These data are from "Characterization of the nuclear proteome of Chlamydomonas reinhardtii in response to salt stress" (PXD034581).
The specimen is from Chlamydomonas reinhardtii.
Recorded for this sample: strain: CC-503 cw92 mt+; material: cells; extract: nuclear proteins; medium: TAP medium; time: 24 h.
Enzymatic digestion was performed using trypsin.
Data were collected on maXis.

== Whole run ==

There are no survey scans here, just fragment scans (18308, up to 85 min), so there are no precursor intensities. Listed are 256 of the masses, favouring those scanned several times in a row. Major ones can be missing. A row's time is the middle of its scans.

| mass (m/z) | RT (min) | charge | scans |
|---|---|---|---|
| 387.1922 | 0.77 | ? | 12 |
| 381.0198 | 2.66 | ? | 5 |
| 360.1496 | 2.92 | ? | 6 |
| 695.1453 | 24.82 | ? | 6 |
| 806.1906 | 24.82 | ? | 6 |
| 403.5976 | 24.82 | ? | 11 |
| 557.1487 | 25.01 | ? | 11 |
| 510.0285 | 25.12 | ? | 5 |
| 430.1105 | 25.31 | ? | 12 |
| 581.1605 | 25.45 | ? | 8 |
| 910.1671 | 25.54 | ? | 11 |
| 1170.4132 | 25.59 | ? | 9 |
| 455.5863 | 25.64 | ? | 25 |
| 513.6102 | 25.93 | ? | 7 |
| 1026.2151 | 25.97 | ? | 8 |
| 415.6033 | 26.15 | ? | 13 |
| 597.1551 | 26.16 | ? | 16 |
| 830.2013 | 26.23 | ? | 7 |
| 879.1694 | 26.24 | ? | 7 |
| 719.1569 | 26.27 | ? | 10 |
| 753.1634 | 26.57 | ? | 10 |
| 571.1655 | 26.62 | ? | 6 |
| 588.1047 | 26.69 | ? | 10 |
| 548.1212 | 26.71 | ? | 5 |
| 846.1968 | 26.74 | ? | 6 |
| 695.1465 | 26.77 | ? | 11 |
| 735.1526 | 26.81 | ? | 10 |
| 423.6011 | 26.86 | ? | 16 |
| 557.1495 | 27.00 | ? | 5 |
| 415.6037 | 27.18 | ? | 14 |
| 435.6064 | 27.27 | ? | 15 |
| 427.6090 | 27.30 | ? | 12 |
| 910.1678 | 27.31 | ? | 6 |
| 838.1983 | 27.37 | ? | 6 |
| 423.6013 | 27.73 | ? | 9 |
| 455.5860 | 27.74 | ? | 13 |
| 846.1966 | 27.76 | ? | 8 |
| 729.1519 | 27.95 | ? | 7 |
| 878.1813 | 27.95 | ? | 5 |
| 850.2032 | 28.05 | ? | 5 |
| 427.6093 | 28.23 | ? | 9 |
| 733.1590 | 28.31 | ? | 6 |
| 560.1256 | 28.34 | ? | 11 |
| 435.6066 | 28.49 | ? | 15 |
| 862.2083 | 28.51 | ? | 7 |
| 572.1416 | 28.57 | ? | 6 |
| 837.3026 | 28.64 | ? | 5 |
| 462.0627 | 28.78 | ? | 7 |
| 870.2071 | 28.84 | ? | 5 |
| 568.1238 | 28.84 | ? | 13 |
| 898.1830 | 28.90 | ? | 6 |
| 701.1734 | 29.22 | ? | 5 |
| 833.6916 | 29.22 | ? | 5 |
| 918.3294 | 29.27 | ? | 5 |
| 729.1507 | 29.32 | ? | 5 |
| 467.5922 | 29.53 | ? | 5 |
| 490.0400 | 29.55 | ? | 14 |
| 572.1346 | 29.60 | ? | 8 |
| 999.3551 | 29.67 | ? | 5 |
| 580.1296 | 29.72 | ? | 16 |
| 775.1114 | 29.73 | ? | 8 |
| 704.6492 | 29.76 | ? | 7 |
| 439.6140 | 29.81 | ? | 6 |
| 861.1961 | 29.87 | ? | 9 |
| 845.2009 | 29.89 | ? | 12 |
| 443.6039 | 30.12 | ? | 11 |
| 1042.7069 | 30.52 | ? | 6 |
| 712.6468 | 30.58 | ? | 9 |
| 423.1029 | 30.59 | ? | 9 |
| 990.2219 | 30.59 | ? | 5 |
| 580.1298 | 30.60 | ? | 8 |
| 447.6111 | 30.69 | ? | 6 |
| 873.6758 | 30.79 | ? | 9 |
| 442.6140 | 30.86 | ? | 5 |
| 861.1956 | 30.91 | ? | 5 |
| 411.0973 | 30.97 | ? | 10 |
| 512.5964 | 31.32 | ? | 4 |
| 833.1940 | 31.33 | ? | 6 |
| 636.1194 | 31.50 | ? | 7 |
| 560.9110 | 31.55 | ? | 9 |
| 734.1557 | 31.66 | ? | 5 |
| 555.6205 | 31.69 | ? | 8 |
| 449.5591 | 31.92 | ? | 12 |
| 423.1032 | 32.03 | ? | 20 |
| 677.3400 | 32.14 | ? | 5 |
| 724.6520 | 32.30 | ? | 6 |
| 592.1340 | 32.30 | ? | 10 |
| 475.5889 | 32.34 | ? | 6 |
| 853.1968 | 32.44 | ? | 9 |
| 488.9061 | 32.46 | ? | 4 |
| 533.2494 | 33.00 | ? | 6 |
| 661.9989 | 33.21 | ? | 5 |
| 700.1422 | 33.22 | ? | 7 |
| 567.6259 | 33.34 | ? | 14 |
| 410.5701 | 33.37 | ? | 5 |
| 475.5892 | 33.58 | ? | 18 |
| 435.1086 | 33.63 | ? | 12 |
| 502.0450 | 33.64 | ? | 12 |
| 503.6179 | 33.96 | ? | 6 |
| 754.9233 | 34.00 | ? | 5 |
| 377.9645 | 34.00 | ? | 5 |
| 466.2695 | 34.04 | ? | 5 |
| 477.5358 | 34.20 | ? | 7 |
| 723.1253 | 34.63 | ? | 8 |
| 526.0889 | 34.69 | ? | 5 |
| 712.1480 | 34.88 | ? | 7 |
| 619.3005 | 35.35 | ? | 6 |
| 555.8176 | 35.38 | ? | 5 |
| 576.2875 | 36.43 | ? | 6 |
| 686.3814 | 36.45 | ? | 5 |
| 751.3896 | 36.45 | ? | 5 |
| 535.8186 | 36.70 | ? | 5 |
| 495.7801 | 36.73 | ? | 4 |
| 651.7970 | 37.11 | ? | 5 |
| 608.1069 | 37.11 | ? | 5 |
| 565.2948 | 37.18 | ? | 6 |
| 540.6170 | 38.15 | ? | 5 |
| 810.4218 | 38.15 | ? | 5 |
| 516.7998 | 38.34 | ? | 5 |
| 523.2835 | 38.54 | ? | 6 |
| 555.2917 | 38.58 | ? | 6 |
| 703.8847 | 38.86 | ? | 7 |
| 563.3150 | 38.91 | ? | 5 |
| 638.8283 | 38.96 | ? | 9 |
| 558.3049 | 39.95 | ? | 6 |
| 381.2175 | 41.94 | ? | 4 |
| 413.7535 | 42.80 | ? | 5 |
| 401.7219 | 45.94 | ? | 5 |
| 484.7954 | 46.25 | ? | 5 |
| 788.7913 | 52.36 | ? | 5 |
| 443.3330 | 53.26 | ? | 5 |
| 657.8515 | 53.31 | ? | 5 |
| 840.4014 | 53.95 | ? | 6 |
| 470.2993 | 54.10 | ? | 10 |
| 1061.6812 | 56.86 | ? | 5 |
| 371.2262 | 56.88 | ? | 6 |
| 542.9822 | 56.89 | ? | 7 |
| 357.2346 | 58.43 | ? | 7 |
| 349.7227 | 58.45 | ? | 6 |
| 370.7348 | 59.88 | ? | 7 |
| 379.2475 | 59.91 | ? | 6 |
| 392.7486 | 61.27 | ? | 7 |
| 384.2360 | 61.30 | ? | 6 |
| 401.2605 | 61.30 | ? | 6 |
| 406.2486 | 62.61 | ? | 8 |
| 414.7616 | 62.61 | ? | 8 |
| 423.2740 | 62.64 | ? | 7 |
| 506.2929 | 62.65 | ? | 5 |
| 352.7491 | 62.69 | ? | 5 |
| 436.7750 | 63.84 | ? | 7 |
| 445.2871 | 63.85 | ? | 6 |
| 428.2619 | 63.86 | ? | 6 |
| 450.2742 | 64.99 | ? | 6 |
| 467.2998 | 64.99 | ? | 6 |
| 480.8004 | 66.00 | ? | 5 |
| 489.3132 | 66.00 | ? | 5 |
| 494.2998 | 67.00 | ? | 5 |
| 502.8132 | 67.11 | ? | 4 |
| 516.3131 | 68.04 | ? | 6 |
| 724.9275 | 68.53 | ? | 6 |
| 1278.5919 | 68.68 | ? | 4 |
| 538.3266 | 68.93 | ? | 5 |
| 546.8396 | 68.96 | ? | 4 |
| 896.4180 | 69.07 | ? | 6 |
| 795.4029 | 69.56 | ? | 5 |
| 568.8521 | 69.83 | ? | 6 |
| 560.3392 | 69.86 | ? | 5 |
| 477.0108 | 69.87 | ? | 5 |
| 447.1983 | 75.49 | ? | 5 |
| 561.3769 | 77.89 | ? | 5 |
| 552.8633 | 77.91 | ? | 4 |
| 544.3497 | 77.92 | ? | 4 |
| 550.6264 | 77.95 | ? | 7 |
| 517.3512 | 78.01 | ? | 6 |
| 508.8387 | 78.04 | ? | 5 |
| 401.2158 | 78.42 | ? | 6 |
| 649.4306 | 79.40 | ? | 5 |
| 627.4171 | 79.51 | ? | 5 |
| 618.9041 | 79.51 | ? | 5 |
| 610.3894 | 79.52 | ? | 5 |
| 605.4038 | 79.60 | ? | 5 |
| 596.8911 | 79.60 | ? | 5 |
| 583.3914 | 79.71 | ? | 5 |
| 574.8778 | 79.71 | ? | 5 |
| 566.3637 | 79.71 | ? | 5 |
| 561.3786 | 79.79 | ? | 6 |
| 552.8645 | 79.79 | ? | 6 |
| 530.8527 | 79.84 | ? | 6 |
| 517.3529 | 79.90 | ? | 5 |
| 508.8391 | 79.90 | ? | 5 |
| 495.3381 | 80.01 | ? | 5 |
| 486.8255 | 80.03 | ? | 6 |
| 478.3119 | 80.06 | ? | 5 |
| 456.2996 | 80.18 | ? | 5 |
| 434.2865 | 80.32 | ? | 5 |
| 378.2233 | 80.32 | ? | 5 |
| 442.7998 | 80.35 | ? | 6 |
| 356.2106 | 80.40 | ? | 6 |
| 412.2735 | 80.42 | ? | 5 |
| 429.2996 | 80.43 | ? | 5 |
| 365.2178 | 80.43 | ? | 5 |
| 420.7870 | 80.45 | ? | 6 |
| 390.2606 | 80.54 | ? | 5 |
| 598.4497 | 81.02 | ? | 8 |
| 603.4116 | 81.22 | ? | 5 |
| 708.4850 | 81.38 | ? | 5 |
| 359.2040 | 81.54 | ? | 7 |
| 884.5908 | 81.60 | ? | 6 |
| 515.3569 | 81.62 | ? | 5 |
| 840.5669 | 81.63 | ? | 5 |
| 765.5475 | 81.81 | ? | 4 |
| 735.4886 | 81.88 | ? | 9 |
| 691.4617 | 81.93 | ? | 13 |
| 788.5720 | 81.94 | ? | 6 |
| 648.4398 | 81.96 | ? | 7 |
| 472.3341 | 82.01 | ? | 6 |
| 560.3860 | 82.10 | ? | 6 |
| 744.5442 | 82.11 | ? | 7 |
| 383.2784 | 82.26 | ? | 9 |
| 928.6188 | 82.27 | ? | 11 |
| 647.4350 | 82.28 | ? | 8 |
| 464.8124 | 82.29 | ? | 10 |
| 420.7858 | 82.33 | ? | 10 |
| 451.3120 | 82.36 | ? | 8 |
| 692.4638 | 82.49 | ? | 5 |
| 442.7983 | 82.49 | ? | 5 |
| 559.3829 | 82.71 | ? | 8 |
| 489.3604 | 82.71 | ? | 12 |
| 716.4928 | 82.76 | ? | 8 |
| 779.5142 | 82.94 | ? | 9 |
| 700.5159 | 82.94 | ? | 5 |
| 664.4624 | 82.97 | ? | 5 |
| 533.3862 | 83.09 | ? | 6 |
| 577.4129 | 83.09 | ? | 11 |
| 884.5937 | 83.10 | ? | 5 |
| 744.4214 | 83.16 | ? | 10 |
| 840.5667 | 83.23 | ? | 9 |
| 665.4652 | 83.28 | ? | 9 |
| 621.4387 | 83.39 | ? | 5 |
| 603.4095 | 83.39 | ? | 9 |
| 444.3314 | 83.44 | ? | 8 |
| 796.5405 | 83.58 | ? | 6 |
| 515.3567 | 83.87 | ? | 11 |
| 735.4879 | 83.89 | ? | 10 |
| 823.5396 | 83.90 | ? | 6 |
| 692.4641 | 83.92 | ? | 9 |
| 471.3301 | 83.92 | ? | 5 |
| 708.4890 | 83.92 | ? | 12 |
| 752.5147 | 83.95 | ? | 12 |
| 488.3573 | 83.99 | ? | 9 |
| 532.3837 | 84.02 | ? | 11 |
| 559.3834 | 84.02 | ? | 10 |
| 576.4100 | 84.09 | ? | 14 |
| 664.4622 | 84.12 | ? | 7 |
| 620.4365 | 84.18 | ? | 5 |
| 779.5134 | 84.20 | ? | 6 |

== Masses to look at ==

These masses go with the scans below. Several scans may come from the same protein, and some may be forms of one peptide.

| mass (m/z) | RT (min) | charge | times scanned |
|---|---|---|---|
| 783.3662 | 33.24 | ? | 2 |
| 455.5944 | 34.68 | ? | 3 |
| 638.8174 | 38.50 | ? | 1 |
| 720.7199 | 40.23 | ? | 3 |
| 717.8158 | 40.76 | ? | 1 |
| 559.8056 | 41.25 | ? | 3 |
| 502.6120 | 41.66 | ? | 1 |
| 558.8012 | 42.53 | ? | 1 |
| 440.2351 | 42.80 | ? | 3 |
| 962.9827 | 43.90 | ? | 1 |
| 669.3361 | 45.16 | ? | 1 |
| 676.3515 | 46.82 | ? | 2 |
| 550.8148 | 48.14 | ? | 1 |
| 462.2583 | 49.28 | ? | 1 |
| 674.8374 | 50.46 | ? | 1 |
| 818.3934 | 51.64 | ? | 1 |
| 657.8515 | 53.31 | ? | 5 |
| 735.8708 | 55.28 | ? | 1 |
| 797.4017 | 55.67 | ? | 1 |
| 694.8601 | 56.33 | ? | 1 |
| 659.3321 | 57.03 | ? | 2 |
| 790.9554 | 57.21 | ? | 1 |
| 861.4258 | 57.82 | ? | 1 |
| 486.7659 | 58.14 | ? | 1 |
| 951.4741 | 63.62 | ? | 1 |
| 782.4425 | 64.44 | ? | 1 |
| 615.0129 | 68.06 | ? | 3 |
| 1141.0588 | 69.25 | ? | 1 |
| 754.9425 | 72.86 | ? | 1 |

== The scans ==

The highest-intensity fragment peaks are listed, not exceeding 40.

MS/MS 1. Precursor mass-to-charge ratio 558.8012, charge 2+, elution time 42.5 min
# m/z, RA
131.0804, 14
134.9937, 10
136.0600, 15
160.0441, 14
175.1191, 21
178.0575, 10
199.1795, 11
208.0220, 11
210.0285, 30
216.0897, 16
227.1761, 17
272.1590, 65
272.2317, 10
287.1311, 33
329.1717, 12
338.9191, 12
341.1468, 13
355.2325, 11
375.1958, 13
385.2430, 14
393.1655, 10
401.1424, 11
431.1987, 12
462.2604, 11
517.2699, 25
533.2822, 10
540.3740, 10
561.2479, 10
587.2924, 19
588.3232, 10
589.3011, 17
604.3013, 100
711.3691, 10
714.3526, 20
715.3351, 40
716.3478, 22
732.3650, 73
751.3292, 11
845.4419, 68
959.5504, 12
Fragment ions: y1+ +R = 175.1191, y3+ +AE = 375.1958, y5+ +AA = 517.2699, y6+ +S = 604.3013, y7+ +Q = 732.3650, y8+ +L = 845.4419, b3+ +SAL = 272.1590, b4+ +L = 385.2430, y2-NH3+ = 287.1311, y7-H2O+ = 714.3526, y7-NH3+ = 715.3351, a2+ = 131.0804, LL-CO internal = 199.1795, LL internal = 227.1761, LLQ internal = 355.2325
Candidates:
1) SALLQSAAAER, 99%
Protein: Uncharacterized protein (CHLRE_06g268700v5, A0A2K3DN58)

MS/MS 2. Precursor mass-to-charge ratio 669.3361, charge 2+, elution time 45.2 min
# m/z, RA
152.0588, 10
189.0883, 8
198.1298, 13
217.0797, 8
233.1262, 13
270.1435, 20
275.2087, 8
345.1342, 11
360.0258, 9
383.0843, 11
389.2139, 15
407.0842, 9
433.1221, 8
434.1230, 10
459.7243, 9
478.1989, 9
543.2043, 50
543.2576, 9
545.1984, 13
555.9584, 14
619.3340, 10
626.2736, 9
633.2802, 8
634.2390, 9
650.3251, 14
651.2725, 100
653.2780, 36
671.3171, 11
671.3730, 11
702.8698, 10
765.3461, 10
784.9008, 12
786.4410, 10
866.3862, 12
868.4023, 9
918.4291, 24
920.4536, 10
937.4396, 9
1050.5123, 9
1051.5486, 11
Fragment ions: y4+ = 389.2139, y6+ +NF = 650.3251, y7+ +D = 765.3461, y8+ +T = 866.3862, y9+ +A = 937.4396, y10+ +L = 1050.5123, b2+ +ST = 189.0883, b3-H2O+ = 270.1435
Candidates:
1) STVLATDNFNGAK, 98%
Protein: RRM domain-containing protein (CHLRE_06g280550v5, A0A2K3DPL4)

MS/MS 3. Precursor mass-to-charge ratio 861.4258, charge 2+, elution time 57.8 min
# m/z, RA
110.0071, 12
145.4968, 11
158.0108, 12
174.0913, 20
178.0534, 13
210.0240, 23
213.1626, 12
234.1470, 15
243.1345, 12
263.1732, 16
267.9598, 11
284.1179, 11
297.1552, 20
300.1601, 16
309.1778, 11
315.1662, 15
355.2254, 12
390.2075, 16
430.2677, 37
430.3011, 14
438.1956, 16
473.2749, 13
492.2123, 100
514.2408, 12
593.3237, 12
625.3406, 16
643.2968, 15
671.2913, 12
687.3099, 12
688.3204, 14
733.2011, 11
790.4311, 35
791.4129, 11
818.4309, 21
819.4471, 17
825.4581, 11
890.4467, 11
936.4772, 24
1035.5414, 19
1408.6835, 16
Fragment ions: y2+ +SK = 234.1470, y4+ +PV = 430.2677, y5+ +Y = 593.3237, y9+ = 936.4772, y10+ +V = 1035.5414, b3+ +NSI = 315.1662, b6+ +EGW = 687.3099, b3-H2O+ = 297.1552
Candidates:
1) NSIEGWVASANYPVSK, 90%
Protein: Uncharacterized protein (CHLRE_07g321400v5, A0A2K3DJ22)

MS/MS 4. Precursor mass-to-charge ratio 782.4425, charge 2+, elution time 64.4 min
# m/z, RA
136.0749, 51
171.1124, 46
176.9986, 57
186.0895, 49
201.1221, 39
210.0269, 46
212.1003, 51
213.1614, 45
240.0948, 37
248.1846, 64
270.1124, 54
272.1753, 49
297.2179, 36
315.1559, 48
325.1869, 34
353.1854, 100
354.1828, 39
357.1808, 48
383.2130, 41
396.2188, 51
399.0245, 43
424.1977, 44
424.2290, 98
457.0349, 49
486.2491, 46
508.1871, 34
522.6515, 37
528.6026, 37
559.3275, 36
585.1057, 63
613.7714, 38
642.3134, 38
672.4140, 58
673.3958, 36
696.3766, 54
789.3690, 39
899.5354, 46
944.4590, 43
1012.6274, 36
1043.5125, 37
Fragment ions: y2+ +PR = 272.1753, y5+ +VTS = 559.3275, y6+ +I = 672.4140, y8+ +QV = 899.5354, b3+ +[Gln->pyro-Glu]-QQL = 353.1854, b4+ +A = 424.2290, a2+ = 212.1003, a3+ = 325.1869
Candidates:
1) [Gln->pyro-Glu]-QQLALQQVIVTSPR, 90%
Protein: Uncharacterized protein (CHLRE_06g268700v5, A0A2K3DN58)

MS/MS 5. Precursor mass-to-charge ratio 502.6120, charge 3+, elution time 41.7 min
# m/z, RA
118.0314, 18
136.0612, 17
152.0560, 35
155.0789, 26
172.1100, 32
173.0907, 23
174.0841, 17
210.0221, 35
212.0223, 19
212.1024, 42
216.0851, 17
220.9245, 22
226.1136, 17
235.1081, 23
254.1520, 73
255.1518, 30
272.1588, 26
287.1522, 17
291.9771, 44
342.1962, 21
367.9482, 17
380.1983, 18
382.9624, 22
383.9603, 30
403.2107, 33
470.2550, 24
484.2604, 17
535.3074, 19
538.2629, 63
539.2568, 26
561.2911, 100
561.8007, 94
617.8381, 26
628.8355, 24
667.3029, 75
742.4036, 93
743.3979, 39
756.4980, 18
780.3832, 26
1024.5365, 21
Fragment ions: y3+ +PMR = 403.2107, y6+ +PNK = 742.4036, y8++ +PQ = 484.2604, y9+ +G = 1024.5365, y10++ +P = 561.2911, y11++ +L = 617.8381, b2+ +AT = 173.0907, b3+ +V = 272.1588, b2-H2O+ = 155.0789, b3-H2O+ = 254.1520
Candidates:
1) ATVLPGPQPNKPMR, 99%
Protein: Uncharacterized protein (CHLRE_06g303500v5, A8INC7)

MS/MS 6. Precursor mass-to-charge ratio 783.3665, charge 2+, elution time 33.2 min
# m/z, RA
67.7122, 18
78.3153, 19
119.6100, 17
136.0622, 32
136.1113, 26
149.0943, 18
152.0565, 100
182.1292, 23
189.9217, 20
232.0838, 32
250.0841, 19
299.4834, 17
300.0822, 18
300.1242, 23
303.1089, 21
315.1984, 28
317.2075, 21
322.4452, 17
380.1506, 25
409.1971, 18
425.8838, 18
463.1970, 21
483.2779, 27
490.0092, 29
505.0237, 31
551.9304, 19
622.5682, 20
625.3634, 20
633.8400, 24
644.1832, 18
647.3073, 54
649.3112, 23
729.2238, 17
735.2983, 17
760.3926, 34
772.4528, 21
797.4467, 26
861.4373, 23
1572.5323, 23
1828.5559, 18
Fragment ions: y5+ = 647.3073, y6+ +I = 760.3926, y7+ +T = 861.4373, b4+ = 463.1970
Candidates:
1) YNNAQNTISEQQR, 90%
Protein: CBM20 domain-containing protein (CHLRE_09g394510v5, A0A2K3DEG4)

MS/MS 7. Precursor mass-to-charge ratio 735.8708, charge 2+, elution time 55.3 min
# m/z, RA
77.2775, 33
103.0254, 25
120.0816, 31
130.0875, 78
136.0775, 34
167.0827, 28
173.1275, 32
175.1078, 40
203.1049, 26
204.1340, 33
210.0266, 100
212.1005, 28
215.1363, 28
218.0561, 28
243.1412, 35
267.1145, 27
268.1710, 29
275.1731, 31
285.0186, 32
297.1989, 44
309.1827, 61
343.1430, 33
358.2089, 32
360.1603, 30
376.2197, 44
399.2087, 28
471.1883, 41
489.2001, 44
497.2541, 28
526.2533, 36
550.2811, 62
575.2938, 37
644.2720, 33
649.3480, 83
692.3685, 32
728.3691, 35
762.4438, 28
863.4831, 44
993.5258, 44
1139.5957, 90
Fragment ions: y2+ +GK = 204.1340, y3+ +A = 275.1731, y4+ +T = 376.2197, y6+ +SS = 550.2811, y7+ +V = 649.3480, y8+ +I = 762.4438, y9+ +T = 863.4831, y11+ +FE = 1139.5957, b2+ +TT = 203.1049, y1-NH3+ = 130.0875, y4-H2O+ = 358.2089, a2+ = 175.1078, Imm-F = 120.0816
Candidates:
1) TTEFETIVSSTAGK, 99%
Protein: WW domain-containing protein (CHLRE_10g444450v5, A0A2K3DAQ3)

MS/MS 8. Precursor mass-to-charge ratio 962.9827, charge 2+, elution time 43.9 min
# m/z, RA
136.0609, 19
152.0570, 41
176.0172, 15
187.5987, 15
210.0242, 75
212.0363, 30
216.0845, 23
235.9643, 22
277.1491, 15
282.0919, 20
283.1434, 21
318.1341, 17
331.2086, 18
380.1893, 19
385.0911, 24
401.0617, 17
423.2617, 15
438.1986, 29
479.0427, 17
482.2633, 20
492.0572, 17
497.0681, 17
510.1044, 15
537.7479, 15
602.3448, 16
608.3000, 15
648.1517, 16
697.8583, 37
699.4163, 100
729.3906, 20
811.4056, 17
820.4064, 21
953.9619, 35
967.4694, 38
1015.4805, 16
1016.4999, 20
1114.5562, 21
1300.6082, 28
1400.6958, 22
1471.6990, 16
Fragment ions: y3+ +VGR = 331.2086, y9+ = 729.3906, y13+ = 1015.4805, y14+ +V = 1114.5562, y16+ +GE = 1300.6082, b9+ = 811.4056, b11+ +VG = 967.4694, b5-NH3+ = 438.1986, b7-NH3+ = 608.3000, precursor-H2O++ = 953.9619
Candidates:
1) QSAPAAVGEVGGGDGAAAGAVGR, 90%
Protein: Nucleolar pre-ribosomal-associated protein 1 N-terminal domain-containing protein (CHLRE_02g074300v5, A0A2K3E009)

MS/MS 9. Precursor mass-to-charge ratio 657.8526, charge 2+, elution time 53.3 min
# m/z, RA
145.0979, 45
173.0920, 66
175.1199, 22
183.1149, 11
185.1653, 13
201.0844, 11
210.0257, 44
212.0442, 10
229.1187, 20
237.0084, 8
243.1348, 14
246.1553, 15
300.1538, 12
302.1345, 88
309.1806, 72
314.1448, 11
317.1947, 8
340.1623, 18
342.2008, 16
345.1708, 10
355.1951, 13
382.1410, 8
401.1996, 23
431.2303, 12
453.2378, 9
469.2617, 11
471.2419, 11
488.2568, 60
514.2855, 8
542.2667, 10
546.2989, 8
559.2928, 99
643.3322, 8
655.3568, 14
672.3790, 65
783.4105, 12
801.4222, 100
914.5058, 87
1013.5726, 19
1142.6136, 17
Fragment ions: y1+ +R = 175.1199, y5+ = 431.2303, y7+ +GA = 559.2928, y7-NH3+ = 542.2667
Candidates:
1) AAGQSRGKGAAAGGR, 35%

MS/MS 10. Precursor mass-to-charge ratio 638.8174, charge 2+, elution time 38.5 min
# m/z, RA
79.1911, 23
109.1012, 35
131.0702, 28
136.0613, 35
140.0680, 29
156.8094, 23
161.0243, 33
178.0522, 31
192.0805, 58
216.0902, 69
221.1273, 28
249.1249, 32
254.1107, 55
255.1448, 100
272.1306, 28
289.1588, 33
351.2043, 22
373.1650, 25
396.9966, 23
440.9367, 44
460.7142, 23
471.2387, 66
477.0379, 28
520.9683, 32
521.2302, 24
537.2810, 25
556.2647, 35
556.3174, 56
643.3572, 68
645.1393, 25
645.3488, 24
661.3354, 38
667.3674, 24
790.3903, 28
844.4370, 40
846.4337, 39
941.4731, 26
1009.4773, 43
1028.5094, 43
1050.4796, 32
Fragment ions: y2+ +NR = 289.1588, y5+ +PAV = 556.3174, y6+ +S = 643.3572, y8+ +SN = 844.4370, y9+ +P = 941.4731, y9++ = 471.2387, y10+ +S = 1028.5094, b2+ +TF = 249.1249, y2-NH3+ = 272.1306, a2+ = 221.1273
Candidates:
1) TFSPSNSPAVNR, 99%
Protein: Uncharacterized protein (CHLRE_06g268700v5, A0A2K3DN58)

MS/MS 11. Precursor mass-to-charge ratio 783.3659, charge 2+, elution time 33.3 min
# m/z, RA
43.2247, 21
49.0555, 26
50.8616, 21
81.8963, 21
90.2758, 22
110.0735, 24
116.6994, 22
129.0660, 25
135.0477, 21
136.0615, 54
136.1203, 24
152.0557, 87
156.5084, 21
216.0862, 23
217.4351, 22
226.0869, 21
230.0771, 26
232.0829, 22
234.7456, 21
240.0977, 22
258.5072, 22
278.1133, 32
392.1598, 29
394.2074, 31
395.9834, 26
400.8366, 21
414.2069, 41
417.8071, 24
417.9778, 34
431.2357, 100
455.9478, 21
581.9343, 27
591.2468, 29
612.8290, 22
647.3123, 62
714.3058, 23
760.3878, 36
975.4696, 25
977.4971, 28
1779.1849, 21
Fragment ions: y3+ +QQR = 431.2357, y5+ +SE = 647.3123, y6+ +I = 760.3878, y8+ +NT = 975.4696, b2+ +YN = 278.1133, b3+ +N = 392.1598, b5+ +AQ = 591.2468, y3-NH3+ = 414.2069
Candidates:
1) YNNAQNTISEQQR, 99%
Protein: CBM20 domain-containing protein (CHLRE_09g394510v5, A0A2K3DEG4)

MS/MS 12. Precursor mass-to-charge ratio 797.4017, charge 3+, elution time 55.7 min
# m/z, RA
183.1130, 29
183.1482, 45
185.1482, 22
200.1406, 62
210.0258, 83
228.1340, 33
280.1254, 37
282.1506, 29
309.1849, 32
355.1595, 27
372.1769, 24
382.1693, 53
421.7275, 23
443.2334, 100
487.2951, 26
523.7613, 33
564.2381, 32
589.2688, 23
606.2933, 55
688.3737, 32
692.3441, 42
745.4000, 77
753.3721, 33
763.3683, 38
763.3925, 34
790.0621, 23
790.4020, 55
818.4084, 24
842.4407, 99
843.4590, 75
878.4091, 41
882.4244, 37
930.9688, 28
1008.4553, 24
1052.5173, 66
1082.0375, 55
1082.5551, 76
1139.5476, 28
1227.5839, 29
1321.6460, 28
Fragment ions: y4+ = 487.2951, y7+ +SGG = 688.3737, y8+ +G = 745.4000, y9+ +P = 842.4407, y9++ = 421.7275, y21++ = 1082.0375, b2+ +NI = 228.1340, a2+ = 200.1406
Candidates:
1) NIPLGAEVHNVEFQPGSGGQLAR, 60%
Protein: Large ribosomal subunit protein uL2c (rpl2, Q8HTL2), if the peptide is right

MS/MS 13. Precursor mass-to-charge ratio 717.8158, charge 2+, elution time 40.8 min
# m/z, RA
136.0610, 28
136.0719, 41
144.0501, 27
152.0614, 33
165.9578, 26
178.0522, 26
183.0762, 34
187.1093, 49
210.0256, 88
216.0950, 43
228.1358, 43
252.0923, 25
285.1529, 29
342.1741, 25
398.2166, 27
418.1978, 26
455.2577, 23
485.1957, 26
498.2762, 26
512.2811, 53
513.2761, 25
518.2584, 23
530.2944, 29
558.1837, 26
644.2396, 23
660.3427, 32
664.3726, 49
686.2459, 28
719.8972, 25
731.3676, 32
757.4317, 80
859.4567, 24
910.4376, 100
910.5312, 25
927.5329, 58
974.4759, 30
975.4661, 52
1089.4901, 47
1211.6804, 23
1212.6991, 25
Fragment ions: y6+ = 518.2584, y8+ +AA = 660.3427, y9+ +A = 731.3676, y12+ +DGA = 974.4759, y13+ +D = 1089.4901, b5-H2O+ = 558.1837, b7-H2O+ = 686.2459
Candidates:
1) MDVDDGAAAAAAGSGR, 90%
Protein: Uncharacterized protein (CHLRE_06g306100v5, A0A2K3DRB9)

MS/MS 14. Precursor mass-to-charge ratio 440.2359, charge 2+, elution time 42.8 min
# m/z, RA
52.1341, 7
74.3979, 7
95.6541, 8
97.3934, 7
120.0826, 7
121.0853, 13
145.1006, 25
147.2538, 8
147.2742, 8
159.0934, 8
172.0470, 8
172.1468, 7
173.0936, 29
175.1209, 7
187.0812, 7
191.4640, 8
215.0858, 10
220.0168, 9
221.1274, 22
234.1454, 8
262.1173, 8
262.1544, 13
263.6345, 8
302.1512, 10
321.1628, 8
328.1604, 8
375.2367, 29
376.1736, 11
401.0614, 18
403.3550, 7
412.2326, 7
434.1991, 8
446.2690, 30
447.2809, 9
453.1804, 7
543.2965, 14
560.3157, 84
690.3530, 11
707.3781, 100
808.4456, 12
Fragment ions: y1+ +R = 175.1209, y2+ +S = 262.1544, y3+ +L = 375.2367, y4+ +A = 446.2690, y5+ +N = 560.3157, y6+ +F = 707.3781, y7+ +T = 808.4456, b2+ +AT = 173.0936, b4+ +FN = 434.1991, y5-NH3+ = 543.2965, y6-NH3+ = 690.3530, b3-H2O+ = 302.1512, FN internal = 262.1173, Imm-F = 120.0826
Candidates:
1) ATFNALSR, 99%
Protein: Small ribosomal subunit protein uS5 (CHLRE_01g039250v5, A0A2K3E794)

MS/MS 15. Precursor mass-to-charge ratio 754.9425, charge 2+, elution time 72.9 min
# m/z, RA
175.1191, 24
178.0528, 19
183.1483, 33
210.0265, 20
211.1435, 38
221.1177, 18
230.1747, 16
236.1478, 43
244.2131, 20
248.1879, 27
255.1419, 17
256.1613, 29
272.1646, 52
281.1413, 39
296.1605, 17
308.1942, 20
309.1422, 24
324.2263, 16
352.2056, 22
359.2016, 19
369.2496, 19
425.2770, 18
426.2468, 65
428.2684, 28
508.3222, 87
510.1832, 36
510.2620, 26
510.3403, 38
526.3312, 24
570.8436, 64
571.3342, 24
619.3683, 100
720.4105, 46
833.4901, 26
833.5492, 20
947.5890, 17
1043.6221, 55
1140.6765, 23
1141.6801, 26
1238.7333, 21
Fragment ions: y1+ +R = 175.1191, y3+ +SP = 359.2016, y5+ +LF = 619.3683, y6+ +T = 720.4105, y7+ +L = 833.4901, y9+ +PL = 1043.6221, y10+ +P = 1140.6765, y10++ = 570.8436, b3+ +TGL = 272.1646, y2-NH3+ = 255.1419, PLL internal = 324.2263, PLLT internal = 425.2770, y10+ M+1 = 1141.6801
Candidates:
1) TGLPPPLLTLFSPR, 99%
Protein: Uncharacterized protein (CHLRE_16g656250v5, A8J8G5)

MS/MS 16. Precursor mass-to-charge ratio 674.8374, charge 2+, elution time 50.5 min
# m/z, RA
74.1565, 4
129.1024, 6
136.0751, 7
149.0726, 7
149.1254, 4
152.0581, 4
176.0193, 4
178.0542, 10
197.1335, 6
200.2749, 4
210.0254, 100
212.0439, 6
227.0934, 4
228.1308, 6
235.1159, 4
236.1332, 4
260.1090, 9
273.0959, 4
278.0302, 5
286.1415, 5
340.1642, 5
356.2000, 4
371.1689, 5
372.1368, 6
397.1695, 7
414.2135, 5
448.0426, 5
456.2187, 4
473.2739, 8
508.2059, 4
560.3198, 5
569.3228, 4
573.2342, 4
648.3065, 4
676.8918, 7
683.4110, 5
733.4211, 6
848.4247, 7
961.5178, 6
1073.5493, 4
Fragment ions: y7+ = 733.4211, y8+ +D = 848.4247, y9+ +I = 961.5178, b2+ +MQ = 260.1090, y1-H2O+ = 129.1024
Candidates:
1) MQQIDGLSSEIK, 90%
Protein: CBM20 domain-containing protein (CHLRE_09g394510v5, A0A2K3DEG4)

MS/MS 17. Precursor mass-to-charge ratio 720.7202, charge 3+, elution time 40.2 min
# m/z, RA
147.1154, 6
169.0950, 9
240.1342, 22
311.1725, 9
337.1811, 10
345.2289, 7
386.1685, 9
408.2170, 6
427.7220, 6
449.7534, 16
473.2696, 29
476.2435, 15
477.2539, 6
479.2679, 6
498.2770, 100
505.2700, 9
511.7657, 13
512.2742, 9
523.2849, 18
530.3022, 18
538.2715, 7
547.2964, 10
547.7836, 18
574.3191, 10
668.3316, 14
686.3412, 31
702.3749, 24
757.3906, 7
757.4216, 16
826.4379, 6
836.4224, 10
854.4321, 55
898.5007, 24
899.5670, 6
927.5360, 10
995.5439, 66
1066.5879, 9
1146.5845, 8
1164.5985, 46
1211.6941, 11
Fragment ions: y1+ +K = 147.1154, y5+ = 473.2696, y6+ +T = 574.3191, y8+ +GA = 702.3749, y10+ +PV = 898.5007, y10++ = 449.7534, y11+ +P = 995.5439, y11++ = 498.2770, y12+ +A = 1066.5879, b8+ = 686.3412, b10+ +PA = 854.4321, b10++ = 427.7220, b11++ +P = 476.2435, b12++ +A = 511.7657, b14+ +AA = 1164.5985, b8-H2O+ = 668.3316, b10-H2O+ = 836.4224, b13-H2O++ = 538.2715, b14-H2O+ = 1146.5845, a10+ = 826.4379, PA internal = 169.0950, APA internal = 240.1342, APAA internal = 311.1725, PPVGAT internal = 523.2849
Candidates:
1) KAAEGGATPAPAAAPPVGATPASAK picked at isotope +1, 90%
Protein: Uncharacterized protein (CHLRE_02g095146v5, A8JEG6)

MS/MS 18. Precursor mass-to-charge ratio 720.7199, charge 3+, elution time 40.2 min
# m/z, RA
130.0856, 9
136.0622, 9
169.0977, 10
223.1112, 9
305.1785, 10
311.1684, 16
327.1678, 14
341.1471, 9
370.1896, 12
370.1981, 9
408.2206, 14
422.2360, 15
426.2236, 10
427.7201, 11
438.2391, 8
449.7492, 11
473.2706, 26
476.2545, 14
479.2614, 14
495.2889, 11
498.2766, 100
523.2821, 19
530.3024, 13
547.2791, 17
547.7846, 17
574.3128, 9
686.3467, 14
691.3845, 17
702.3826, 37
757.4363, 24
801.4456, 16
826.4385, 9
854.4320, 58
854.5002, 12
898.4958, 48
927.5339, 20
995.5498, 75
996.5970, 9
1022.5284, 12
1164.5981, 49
Fragment ions: y3+ +SAK = 305.1785, y5+ +PA = 473.2706, y6+ +T = 574.3128, y8+ +GA = 702.3826, y9+ +V = 801.4456, y10+ +P = 898.4958, y10++ = 449.7492, y11+ +P = 995.5498, y11++ = 498.2766, b8+ = 686.3467, b10+ +PA = 854.4320, b10++ = 427.7201, b11++ +P = 476.2545, b12+ +A = 1022.5284, b13++ +A = 547.2791, b14+ +A = 1164.5981, y1-NH3+ = 130.0856, a10+ = 826.4385, PA internal = 169.0977, APAA internal = 311.1684, GATP internal = 327.1678, PAPAA internal = 408.2206, PPVGA internal = 422.2360, PAPAAA internal = 479.2614, PPVGAT internal = 523.2821, b13++ M+1 = 547.7846
Candidates:
1) KAAEGGATPAPAAAPPVGATPASAK picked at isotope +1, 90%
Protein: Uncharacterized protein (CHLRE_02g095146v5, A8JEG6)

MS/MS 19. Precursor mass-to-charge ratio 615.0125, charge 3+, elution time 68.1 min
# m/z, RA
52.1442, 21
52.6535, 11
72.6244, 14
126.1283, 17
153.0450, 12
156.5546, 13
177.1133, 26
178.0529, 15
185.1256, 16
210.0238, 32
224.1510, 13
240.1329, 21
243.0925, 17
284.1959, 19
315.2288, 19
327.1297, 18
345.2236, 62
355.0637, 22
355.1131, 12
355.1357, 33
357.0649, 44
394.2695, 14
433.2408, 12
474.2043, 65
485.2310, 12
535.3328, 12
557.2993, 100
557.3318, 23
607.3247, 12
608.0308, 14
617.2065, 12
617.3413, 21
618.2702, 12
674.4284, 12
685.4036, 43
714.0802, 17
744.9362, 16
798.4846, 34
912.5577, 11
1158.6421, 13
Fragment ions: y3+ +AVR = 345.2236, y5+ +PD = 557.2993, y6+ +K = 685.4036, y7+ +I = 798.4846, b4+ = 485.2310, b10+ = 1158.6421
Candidates:
1) [Acetyl]-AELEKTFALIKPDAVR, 90%
Protein: Nucleoside diphosphate kinase 6 (CHLRE_16g654300v5, Q69B19)

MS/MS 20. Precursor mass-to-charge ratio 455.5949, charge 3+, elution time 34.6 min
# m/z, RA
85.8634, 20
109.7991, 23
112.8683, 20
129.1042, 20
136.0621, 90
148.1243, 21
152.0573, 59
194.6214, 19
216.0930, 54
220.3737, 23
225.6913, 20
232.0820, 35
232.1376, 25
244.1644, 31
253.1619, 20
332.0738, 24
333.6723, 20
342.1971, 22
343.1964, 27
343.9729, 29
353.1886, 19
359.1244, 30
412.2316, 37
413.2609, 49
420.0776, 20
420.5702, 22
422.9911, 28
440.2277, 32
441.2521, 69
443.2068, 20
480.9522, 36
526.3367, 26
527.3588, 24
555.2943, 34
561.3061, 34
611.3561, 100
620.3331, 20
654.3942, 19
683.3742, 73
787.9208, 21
Fragment ions: y2+ +PK = 244.1644, y6+ = 683.3742, b5+ = 441.2521, b7+ +LG = 611.3561, b12++ = 561.3061, b2-NH3+ = 253.1619, a5+ = 413.2609
Candidates:
1) RLGGGLGAPGREPK, 90%
Protein: Uncharacterized protein (CHLRE_16g656250v5, A8J8G5)

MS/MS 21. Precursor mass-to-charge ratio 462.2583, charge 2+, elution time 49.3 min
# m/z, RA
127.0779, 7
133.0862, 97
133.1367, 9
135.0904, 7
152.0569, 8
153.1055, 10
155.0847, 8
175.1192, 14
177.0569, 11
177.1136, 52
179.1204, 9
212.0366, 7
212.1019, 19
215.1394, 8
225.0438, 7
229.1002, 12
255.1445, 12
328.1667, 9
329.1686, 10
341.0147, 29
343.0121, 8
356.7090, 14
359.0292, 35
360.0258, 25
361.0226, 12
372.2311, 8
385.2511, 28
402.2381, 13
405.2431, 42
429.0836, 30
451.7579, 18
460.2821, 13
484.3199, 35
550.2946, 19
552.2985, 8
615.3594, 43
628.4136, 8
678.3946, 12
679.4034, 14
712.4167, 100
Fragment ions: y1+ +R = 175.1192, y3+ +LP = 385.2511, y4+ +V = 484.3199, y5+ +M = 615.3594, y6+ +P = 712.4167, y6++ = 356.7090, y7++ +P = 405.2431, b3+ +GGP = 212.1019, y2-NH3+ = 255.1445, PMV internal = 328.1667
Candidates:
1) GGPPMVLPR, 99%
Protein: CBM20 domain-containing protein (CHLRE_09g394510v5, A0A2K3DEG4)

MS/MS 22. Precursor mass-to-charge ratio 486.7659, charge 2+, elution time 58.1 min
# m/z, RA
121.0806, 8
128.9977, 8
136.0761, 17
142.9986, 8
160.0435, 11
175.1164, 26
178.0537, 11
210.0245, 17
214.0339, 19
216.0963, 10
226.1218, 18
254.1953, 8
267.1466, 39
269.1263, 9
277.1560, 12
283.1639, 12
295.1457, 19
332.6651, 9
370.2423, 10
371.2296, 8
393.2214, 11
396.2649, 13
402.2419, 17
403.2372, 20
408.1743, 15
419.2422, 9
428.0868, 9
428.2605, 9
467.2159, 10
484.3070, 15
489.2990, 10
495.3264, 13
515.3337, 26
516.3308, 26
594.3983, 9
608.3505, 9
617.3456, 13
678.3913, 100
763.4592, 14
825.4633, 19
Fragment ions: y1+ +R = 175.1164, y3+ +VQ = 402.2419, y4+ +L = 515.3337, y5+ +Y = 678.3913, y6+ +F = 825.4633, b2+ +FF = 295.1457, a2+ = 267.1466, YL internal = 277.1560, Imm-Y = 136.0761
Candidates:
1) FFYLVQR, 90%
2) FFKDLFR, 5%
Different peptides fit this precursor.
Protein: Jumonji domain-containing protein (CHLRE_17g709550v5, A0A2K3CPJ4)

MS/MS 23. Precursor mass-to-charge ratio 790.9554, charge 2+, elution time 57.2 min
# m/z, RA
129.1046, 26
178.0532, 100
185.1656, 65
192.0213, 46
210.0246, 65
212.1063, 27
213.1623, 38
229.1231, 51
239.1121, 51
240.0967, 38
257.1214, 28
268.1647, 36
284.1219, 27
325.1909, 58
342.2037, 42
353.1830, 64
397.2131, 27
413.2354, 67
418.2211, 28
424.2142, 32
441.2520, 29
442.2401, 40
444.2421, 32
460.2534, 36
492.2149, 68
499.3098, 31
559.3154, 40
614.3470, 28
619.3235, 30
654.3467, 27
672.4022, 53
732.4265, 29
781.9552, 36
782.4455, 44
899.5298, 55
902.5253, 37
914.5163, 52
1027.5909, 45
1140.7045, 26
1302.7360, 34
Relative to scan 4, this peptide measures about 17.03 Da heavier. Recurring here: that scan's y5+, y6+ and y8+. Shifted by that mass: scan 4's b4+ to 441.2520.
Fragment ions: y4+ = 460.2534, y5+ +V = 559.3154, y6+ +I = 672.4022, y8+ +QV = 899.5298, y9+ +Q = 1027.5909, b2+ +QQ = 257.1214, b4+ +LA = 441.2520, y4-H2O+ = 442.2401, b2-H2O+ = 239.1121, b2-NH3+ = 240.0967, b3-NH3+ = 353.1830, b4-NH3+ = 424.2142, precursor-H2O++ = 781.9552, precursor-NH3++ = 782.4455
Candidates:
1) QQLALQQVIVTSPR, 99%
Protein: Uncharacterized protein (CHLRE_06g268700v5, A0A2K3DN58)

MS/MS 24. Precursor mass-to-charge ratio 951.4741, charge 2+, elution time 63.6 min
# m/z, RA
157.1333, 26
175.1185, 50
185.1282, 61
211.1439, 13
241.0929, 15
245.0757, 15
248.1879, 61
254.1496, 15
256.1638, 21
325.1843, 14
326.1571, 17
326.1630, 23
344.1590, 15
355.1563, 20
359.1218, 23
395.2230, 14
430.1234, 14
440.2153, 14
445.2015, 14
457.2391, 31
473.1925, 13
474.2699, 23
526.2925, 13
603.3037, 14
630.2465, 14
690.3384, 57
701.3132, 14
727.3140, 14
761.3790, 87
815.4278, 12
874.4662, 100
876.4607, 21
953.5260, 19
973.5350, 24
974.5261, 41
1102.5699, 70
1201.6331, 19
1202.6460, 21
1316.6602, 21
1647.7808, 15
Fragment ions: y1+ +R = 175.1185, y4+ +LGE = 474.2699, y5+ +E = 603.3037, y6+ +S = 690.3384, y7+ +A = 761.3790, y8+ +L = 874.4662, y9+ +V = 973.5350, y10+ +E = 1102.5699, y11+ +V = 1201.6331, y12+ +D = 1316.6602, b2+ +LA = 185.1282, b3+ +A = 256.1638, b5+ +SN = 457.2391, b7+ +ED = 701.3132, y3-NH3+ = 344.1590, b4-H2O+ = 325.1843, b5-NH3+ = 440.2153, a2+ = 157.1333, ED internal = 245.0757, NED internal = 359.1218, y11+ M+1 = 1202.6460
Candidates:
1) LAASNEDVEVLASELGER, 99%
Protein: Uncharacterized protein (CHLRE_06g303500v5, A8INC7)

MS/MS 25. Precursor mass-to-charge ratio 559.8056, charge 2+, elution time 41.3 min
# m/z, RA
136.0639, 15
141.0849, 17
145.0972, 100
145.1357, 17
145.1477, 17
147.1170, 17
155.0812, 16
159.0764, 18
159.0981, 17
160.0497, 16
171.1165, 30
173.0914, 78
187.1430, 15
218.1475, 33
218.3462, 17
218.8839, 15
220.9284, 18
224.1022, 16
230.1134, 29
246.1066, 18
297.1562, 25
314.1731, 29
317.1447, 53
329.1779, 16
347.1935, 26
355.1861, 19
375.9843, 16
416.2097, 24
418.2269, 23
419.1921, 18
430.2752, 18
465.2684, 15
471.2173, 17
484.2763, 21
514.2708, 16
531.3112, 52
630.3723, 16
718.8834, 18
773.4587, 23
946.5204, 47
Fragment ions: y2+ +AK = 218.1475, y3+ +E = 347.1935, y4+ +A = 418.2269, y5+ +L = 531.3112, y6+ +V = 630.3723, y10+ = 946.5204, b2+ +TA = 173.0914, y3-H2O+ = 329.1779, b2-H2O+ = 155.0812, b6-H2O+ = 471.2173, a2+ = 145.0972, AS internal = 159.0764, SAA internal = 230.1134, ASS internal = 246.1066, ASSA internal = 317.1447
Candidates:
1) TASSAAVLAEAK, 99%
Protein: Uncharacterized protein (CHLRE_12g507150v5, A0A2K3D2W6)

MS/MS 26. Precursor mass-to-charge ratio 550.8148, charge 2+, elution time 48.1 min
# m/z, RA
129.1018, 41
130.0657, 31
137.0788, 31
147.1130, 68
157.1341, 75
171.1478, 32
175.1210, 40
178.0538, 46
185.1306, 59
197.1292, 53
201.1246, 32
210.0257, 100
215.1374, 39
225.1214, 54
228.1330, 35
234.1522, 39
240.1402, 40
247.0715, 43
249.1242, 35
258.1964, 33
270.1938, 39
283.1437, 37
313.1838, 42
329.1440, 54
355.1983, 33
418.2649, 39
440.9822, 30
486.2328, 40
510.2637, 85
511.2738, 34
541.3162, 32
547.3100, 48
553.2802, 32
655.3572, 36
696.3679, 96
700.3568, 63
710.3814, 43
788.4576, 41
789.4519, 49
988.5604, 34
Fragment ions: y1+ +K = 147.1130, y4+ +ALS = 418.2649, y5+ +E = 547.3100, y7+ +LQ = 788.4576, b2+ +LA = 185.1306, b3+ +Q = 313.1838, y1-H2O+ = 129.1018, a2+ = 157.1341, QEA internal = 329.1440
Candidates:
1) LAQLQEALSK, 99%
Protein: WW domain-containing protein (CHLRE_10g444450v5, A0A2K3DAQ3)

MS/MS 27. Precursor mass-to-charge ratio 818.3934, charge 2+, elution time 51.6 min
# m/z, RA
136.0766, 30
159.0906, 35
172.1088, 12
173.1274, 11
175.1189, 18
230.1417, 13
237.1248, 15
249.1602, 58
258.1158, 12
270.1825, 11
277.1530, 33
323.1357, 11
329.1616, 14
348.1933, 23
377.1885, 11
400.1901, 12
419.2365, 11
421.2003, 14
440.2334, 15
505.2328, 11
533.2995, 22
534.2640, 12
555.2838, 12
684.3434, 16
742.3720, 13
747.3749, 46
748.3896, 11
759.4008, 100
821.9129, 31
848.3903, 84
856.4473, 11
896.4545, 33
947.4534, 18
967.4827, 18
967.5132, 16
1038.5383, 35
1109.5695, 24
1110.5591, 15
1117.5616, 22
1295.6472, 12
Fragment ions: y1+ +R = 175.1189, y7+ = 747.3749, y4-NH3+ = 505.2328, b4-H2O+ = 440.2334, a2+ = 173.1274, Imm-Y = 136.0766, Imm-W = 159.0906
Candidates:
1) SIWADTSGAPGAPSYR, 60%
Protein: Uncharacterized protein (CHLRE_09g400300v5, A0A2K3DCV9), if the peptide is right

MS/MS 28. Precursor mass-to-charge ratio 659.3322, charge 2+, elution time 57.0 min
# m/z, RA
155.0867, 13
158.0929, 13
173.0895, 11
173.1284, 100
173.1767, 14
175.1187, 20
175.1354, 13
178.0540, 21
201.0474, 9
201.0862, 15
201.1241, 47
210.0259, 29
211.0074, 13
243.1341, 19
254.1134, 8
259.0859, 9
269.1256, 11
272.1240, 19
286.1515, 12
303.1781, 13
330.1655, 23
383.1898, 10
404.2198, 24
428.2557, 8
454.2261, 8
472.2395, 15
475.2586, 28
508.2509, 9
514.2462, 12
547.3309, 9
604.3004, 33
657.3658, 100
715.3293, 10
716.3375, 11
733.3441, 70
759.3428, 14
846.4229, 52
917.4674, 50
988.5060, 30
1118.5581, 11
Fragment ions: y1+ +R = 175.1187, y2+ +Q = 303.1781, y3+ +T = 404.2198, y4+ +A = 475.2586, y5+ +E = 604.3004, y6+ +E = 733.3441, y7+ +L = 846.4229, y8+ +A = 917.4674, y9+ +A = 988.5060, b2+ +SL = 201.1241, b3+ +E = 330.1655, b5+ +AA = 472.2395, y1-NH3+ = 158.0929, y2-NH3+ = 286.1515, y6-H2O+ = 715.3293, b4-H2O+ = 383.1898, b5-H2O+ = 454.2261, a2+ = 173.1284, EA internal = 201.0862, LE internal = 243.1341, EAA-H2O internal = 254.1134, EAA internal = 272.1240
Candidates:
1) SLEAALEEATQR, 99%
Protein: Uncharacterized protein (CHLRE_06g268700v5, A0A2K3DN58)

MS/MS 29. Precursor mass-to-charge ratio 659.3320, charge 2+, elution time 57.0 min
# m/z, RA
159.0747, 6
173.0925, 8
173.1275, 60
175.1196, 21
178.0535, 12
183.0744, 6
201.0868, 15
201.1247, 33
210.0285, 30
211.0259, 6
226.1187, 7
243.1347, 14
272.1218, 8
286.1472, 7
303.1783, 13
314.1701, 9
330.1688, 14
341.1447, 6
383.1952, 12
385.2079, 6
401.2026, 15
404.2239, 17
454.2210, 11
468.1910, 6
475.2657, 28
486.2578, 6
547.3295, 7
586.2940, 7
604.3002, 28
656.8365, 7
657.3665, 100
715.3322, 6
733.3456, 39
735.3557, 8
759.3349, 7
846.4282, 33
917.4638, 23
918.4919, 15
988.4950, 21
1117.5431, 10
The same precursor as scan 28 and at about the same time. Shared peaks include that scan's y2+, y3+, y4+, y5+, y6+, y7+, y8+ and y9+.
Fragment ions: y1+ +R = 175.1196, y2+ +Q = 303.1783, y3+ +T = 404.2239, y4+ +A = 475.2657, y5+ +E = 604.3002, y6+ +E = 733.3456, y7+ +L = 846.4282, y8+ +A = 917.4638, y9+ +A = 988.4950, y10+ +E = 1117.5431, b2+ +SL = 201.1247, b3+ +E = 330.1688, b4+ +A = 401.2026, y2-NH3+ = 286.1472, y5-H2O+ = 586.2940, y6-H2O+ = 715.3322, b4-H2O+ = 383.1952, b5-H2O+ = 454.2210, a2+ = 173.1275, AT internal = 173.0925, EA-H2O internal = 183.0744, EA internal = 201.0868, LE internal = 243.1347, EAA internal = 272.1218, LEA internal = 314.1701, LEAA internal = 385.2079
Candidates:
1) SLEAALEEATQR, 99%
Protein: Uncharacterized protein (CHLRE_06g268700v5, A0A2K3DN58)

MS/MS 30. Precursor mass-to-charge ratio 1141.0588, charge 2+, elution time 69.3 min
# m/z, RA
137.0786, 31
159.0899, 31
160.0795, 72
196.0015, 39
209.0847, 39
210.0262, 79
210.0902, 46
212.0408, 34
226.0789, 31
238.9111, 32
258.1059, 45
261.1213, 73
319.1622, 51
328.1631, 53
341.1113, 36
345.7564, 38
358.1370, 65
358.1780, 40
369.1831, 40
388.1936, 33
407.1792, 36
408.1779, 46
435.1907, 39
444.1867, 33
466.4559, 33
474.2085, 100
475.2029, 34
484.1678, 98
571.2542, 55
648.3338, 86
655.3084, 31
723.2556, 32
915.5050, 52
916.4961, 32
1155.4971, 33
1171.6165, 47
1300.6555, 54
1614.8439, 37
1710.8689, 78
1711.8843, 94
Fragment ions: y5+ = 648.3338, y8+ +PVA = 915.5050, y11+ +AAN = 1171.6165, y12+ +E = 1300.6555, y16+ = 1710.8689, b4+ = 328.1631, b6+ +QD = 571.2542, NQD internal = 358.1370, Imm-W = 159.0899, y16+ M+1 = 1711.8843
Candidates:
1) AAANQDPAELEAANPVASWLSR, 90%
Protein: Uncharacterized protein (CHLRE_01g001100v5, A0A2K3E4N7)

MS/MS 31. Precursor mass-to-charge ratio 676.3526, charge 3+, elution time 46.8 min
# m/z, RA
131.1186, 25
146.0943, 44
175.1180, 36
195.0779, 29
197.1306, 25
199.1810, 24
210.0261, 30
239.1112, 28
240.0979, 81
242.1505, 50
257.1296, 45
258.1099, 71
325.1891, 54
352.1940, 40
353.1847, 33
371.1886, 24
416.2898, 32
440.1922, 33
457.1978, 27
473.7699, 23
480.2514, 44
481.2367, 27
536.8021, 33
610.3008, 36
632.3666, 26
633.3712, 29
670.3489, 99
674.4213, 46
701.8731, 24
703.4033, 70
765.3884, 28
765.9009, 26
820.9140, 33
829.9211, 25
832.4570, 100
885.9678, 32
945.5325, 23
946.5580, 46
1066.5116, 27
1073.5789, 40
Fragment ions: y1+ +R = 175.1180, y3+ +KL = 416.2898, y5+ +SE = 632.3666, y6+ +A = 703.4033, y7+ +E = 832.4570, y8+ +I = 945.5325, y9+ +Q = 1073.5789, y13++ = 765.3884, y15++ +LQ = 885.9678, y14-NH3++ = 820.9140, b2-H2O+ = 239.1112, b2-NH3+ = 240.0979, b3-H2O+ = 352.1940, b3-NH3+ = 353.1847, b4-H2O+ = 480.2514, b4-NH3+ = 481.2367, precursor-H2O+++ = 670.3489, LQE internal = 371.1886, QEQA internal = 457.1978
Candidates:
1) QQLQEQAQQIEASEKLR, 99%
Protein: CBM20 domain-containing protein (CHLRE_09g394510v5, A0A2K3DEG4)

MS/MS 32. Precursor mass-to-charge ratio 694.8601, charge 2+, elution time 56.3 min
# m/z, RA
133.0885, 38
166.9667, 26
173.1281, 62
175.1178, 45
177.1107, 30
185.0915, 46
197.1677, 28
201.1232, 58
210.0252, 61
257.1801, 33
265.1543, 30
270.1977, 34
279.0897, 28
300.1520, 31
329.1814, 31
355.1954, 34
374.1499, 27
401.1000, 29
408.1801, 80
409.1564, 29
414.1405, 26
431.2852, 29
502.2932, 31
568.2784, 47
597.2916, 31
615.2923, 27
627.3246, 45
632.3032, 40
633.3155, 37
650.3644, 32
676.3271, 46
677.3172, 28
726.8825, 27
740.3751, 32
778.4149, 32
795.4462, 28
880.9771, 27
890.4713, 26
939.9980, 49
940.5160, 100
Fragment ions: y4+ = 502.2932, y6+ +EF = 778.4149, b2+ +[Acetyl]-AA = 185.0915, b4+ +VA = 355.1954
Candidates:
1) [Acetyl]-AAVAQQEFNLQK, 35%
Protein: Nucleolar pre-ribosomal-associated protein 1 N-terminal domain-containing protein (CHLRE_02g074300v5, A0A2K3E009), if the peptide is right

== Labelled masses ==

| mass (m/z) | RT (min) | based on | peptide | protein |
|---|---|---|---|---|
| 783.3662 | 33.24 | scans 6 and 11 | YNNAQNTISEQQR | CBM20 domain-containing protein (A0A2K3DEG4) |
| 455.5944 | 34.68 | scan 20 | RLGGGLGAPGREPK | Uncharacterized protein (A8J8G5) |
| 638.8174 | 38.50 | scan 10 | TFSPSNSPAVNR | Uncharacterized protein (A0A2K3DN58) |
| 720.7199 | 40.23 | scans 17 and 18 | KAAEGGATPAPAAAPPVGATPASAK picked at isotope +1 | Uncharacterized protein (A8JEG6) |
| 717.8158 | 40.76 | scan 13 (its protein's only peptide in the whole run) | MDVDDGAAAAAAGSGR | Uncharacterized protein (A0A2K3DRB9) (rests on one peptide) |
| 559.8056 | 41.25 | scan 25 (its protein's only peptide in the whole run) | TASSAAVLAEAK | Uncharacterized protein (A0A2K3D2W6) (rests on one peptide) |
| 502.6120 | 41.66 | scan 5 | ATVLPGPQPNKPMR | Uncharacterized protein (A8INC7) |
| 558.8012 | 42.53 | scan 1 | SALLQSAAAER | Uncharacterized protein (A0A2K3DN58) |
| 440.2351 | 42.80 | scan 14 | ATFNALSR | Small ribosomal subunit protein uS5 (A0A2K3E794) |
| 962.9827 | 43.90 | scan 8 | QSAPAAVGEVGGGDGAAAGAVGR | Nucleolar pre-ribosomal-associated protein 1 N-terminal domain-containing protein (A0A2K3E009) |
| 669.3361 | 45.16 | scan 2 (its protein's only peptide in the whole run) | STVLATDNFNGAK | RRM domain-containing protein (A0A2K3DPL4) (rests on one peptide) |
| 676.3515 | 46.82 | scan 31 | QQLQEQAQQIEASEKLR | CBM20 domain-containing protein (A0A2K3DEG4) |
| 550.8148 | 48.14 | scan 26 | LAQLQEALSK | WW domain-containing protein (A0A2K3DAQ3) |
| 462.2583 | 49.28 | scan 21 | GGPPMVLPR | CBM20 domain-containing protein (A0A2K3DEG4) |
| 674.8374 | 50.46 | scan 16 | MQQIDGLSSEIK | CBM20 domain-containing protein (A0A2K3DEG4) |
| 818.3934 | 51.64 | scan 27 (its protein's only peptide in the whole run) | SIWADTSGAPGAPSYR (uncertain) | Uncharacterized protein (A0A2K3DCV9), if the peptide is right (rests on one peptide) |
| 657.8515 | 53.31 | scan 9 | AAGQSRGKGAAAGGR (only a guess) | - |
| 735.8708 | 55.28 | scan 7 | TTEFETIVSSTAGK | WW domain-containing protein (A0A2K3DAQ3) |
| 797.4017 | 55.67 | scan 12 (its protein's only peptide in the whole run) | NIPLGAEVHNVEFQPGSGGQLAR (uncertain) | rpl2, if the peptide is right (rests on one peptide) |
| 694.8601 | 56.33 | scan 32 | [Acetyl]-AAVAQQEFNLQK (only a guess) | Nucleolar pre-ribosomal-associated protein 1 N-terminal domain-containing protein (A0A2K3E009), if the peptide is right |
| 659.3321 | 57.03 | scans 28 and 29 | SLEAALEEATQR | Uncharacterized protein (A0A2K3DN58) |
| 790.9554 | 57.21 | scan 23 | QQLALQQVIVTSPR | Uncharacterized protein (A0A2K3DN58) |
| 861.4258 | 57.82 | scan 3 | NSIEGWVASANYPVSK | Uncharacterized protein (A0A2K3DJ22) |
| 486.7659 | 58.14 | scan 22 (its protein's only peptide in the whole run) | FFYLVQR | Jumonji domain-containing protein (A0A2K3CPJ4) (rests on one peptide) |
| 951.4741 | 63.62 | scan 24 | LAASNEDVEVLASELGER | Uncharacterized protein (A8INC7) |
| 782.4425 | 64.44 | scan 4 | [Gln->pyro-Glu]-QQLALQQVIVTSPR | Uncharacterized protein (A0A2K3DN58) |
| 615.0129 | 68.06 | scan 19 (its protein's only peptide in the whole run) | [Acetyl]-AELEKTFALIKPDAVR | Nucleoside diphosphate kinase 6 (Q69B19) (rests on one peptide) |
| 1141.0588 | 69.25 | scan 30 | AAANQDPAELEAANPVASWLSR | Uncharacterized protein (A0A2K3E4N7) |
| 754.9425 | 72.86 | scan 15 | TGLPPPLLTLFSPR | Uncharacterized protein (A8J8G5) |

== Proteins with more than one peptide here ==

- Scans 1, 4, 10, 23, 28 and 29: 4 peptides of Uncharacterized protein (CHLRE_06g268700v5, A0A2K3DN58). These scans cover residues 373-384, 401-411, 633-646 and 733-744 of its 819 residues.
- Scans 5 and 24: 2 peptides of Uncharacterized protein (CHLRE_06g303500v5, A8INC7). These scans cover residues 255-268 and 299-316 of its 597 residues.
- Scans 6, 11, 16, 21 and 31: 4 peptides of CBM20 domain-containing protein (CHLRE_09g394510v5, A0A2K3DEG4). These scans cover residues 483-511, 517-529 and 539-547 of its 600 residues.
- Scans 7 and 26: 2 peptides of WW domain-containing protein (CHLRE_10g444450v5, A0A2K3DAQ3). These scans cover residues 613-622 and 734-747 of its 1449 residues.
- Scans 15 and 20: 2 peptides of Uncharacterized protein (CHLRE_16g656250v5, A8J8G5). These scans cover residues 31-44 and 238-251 of its 394 residues.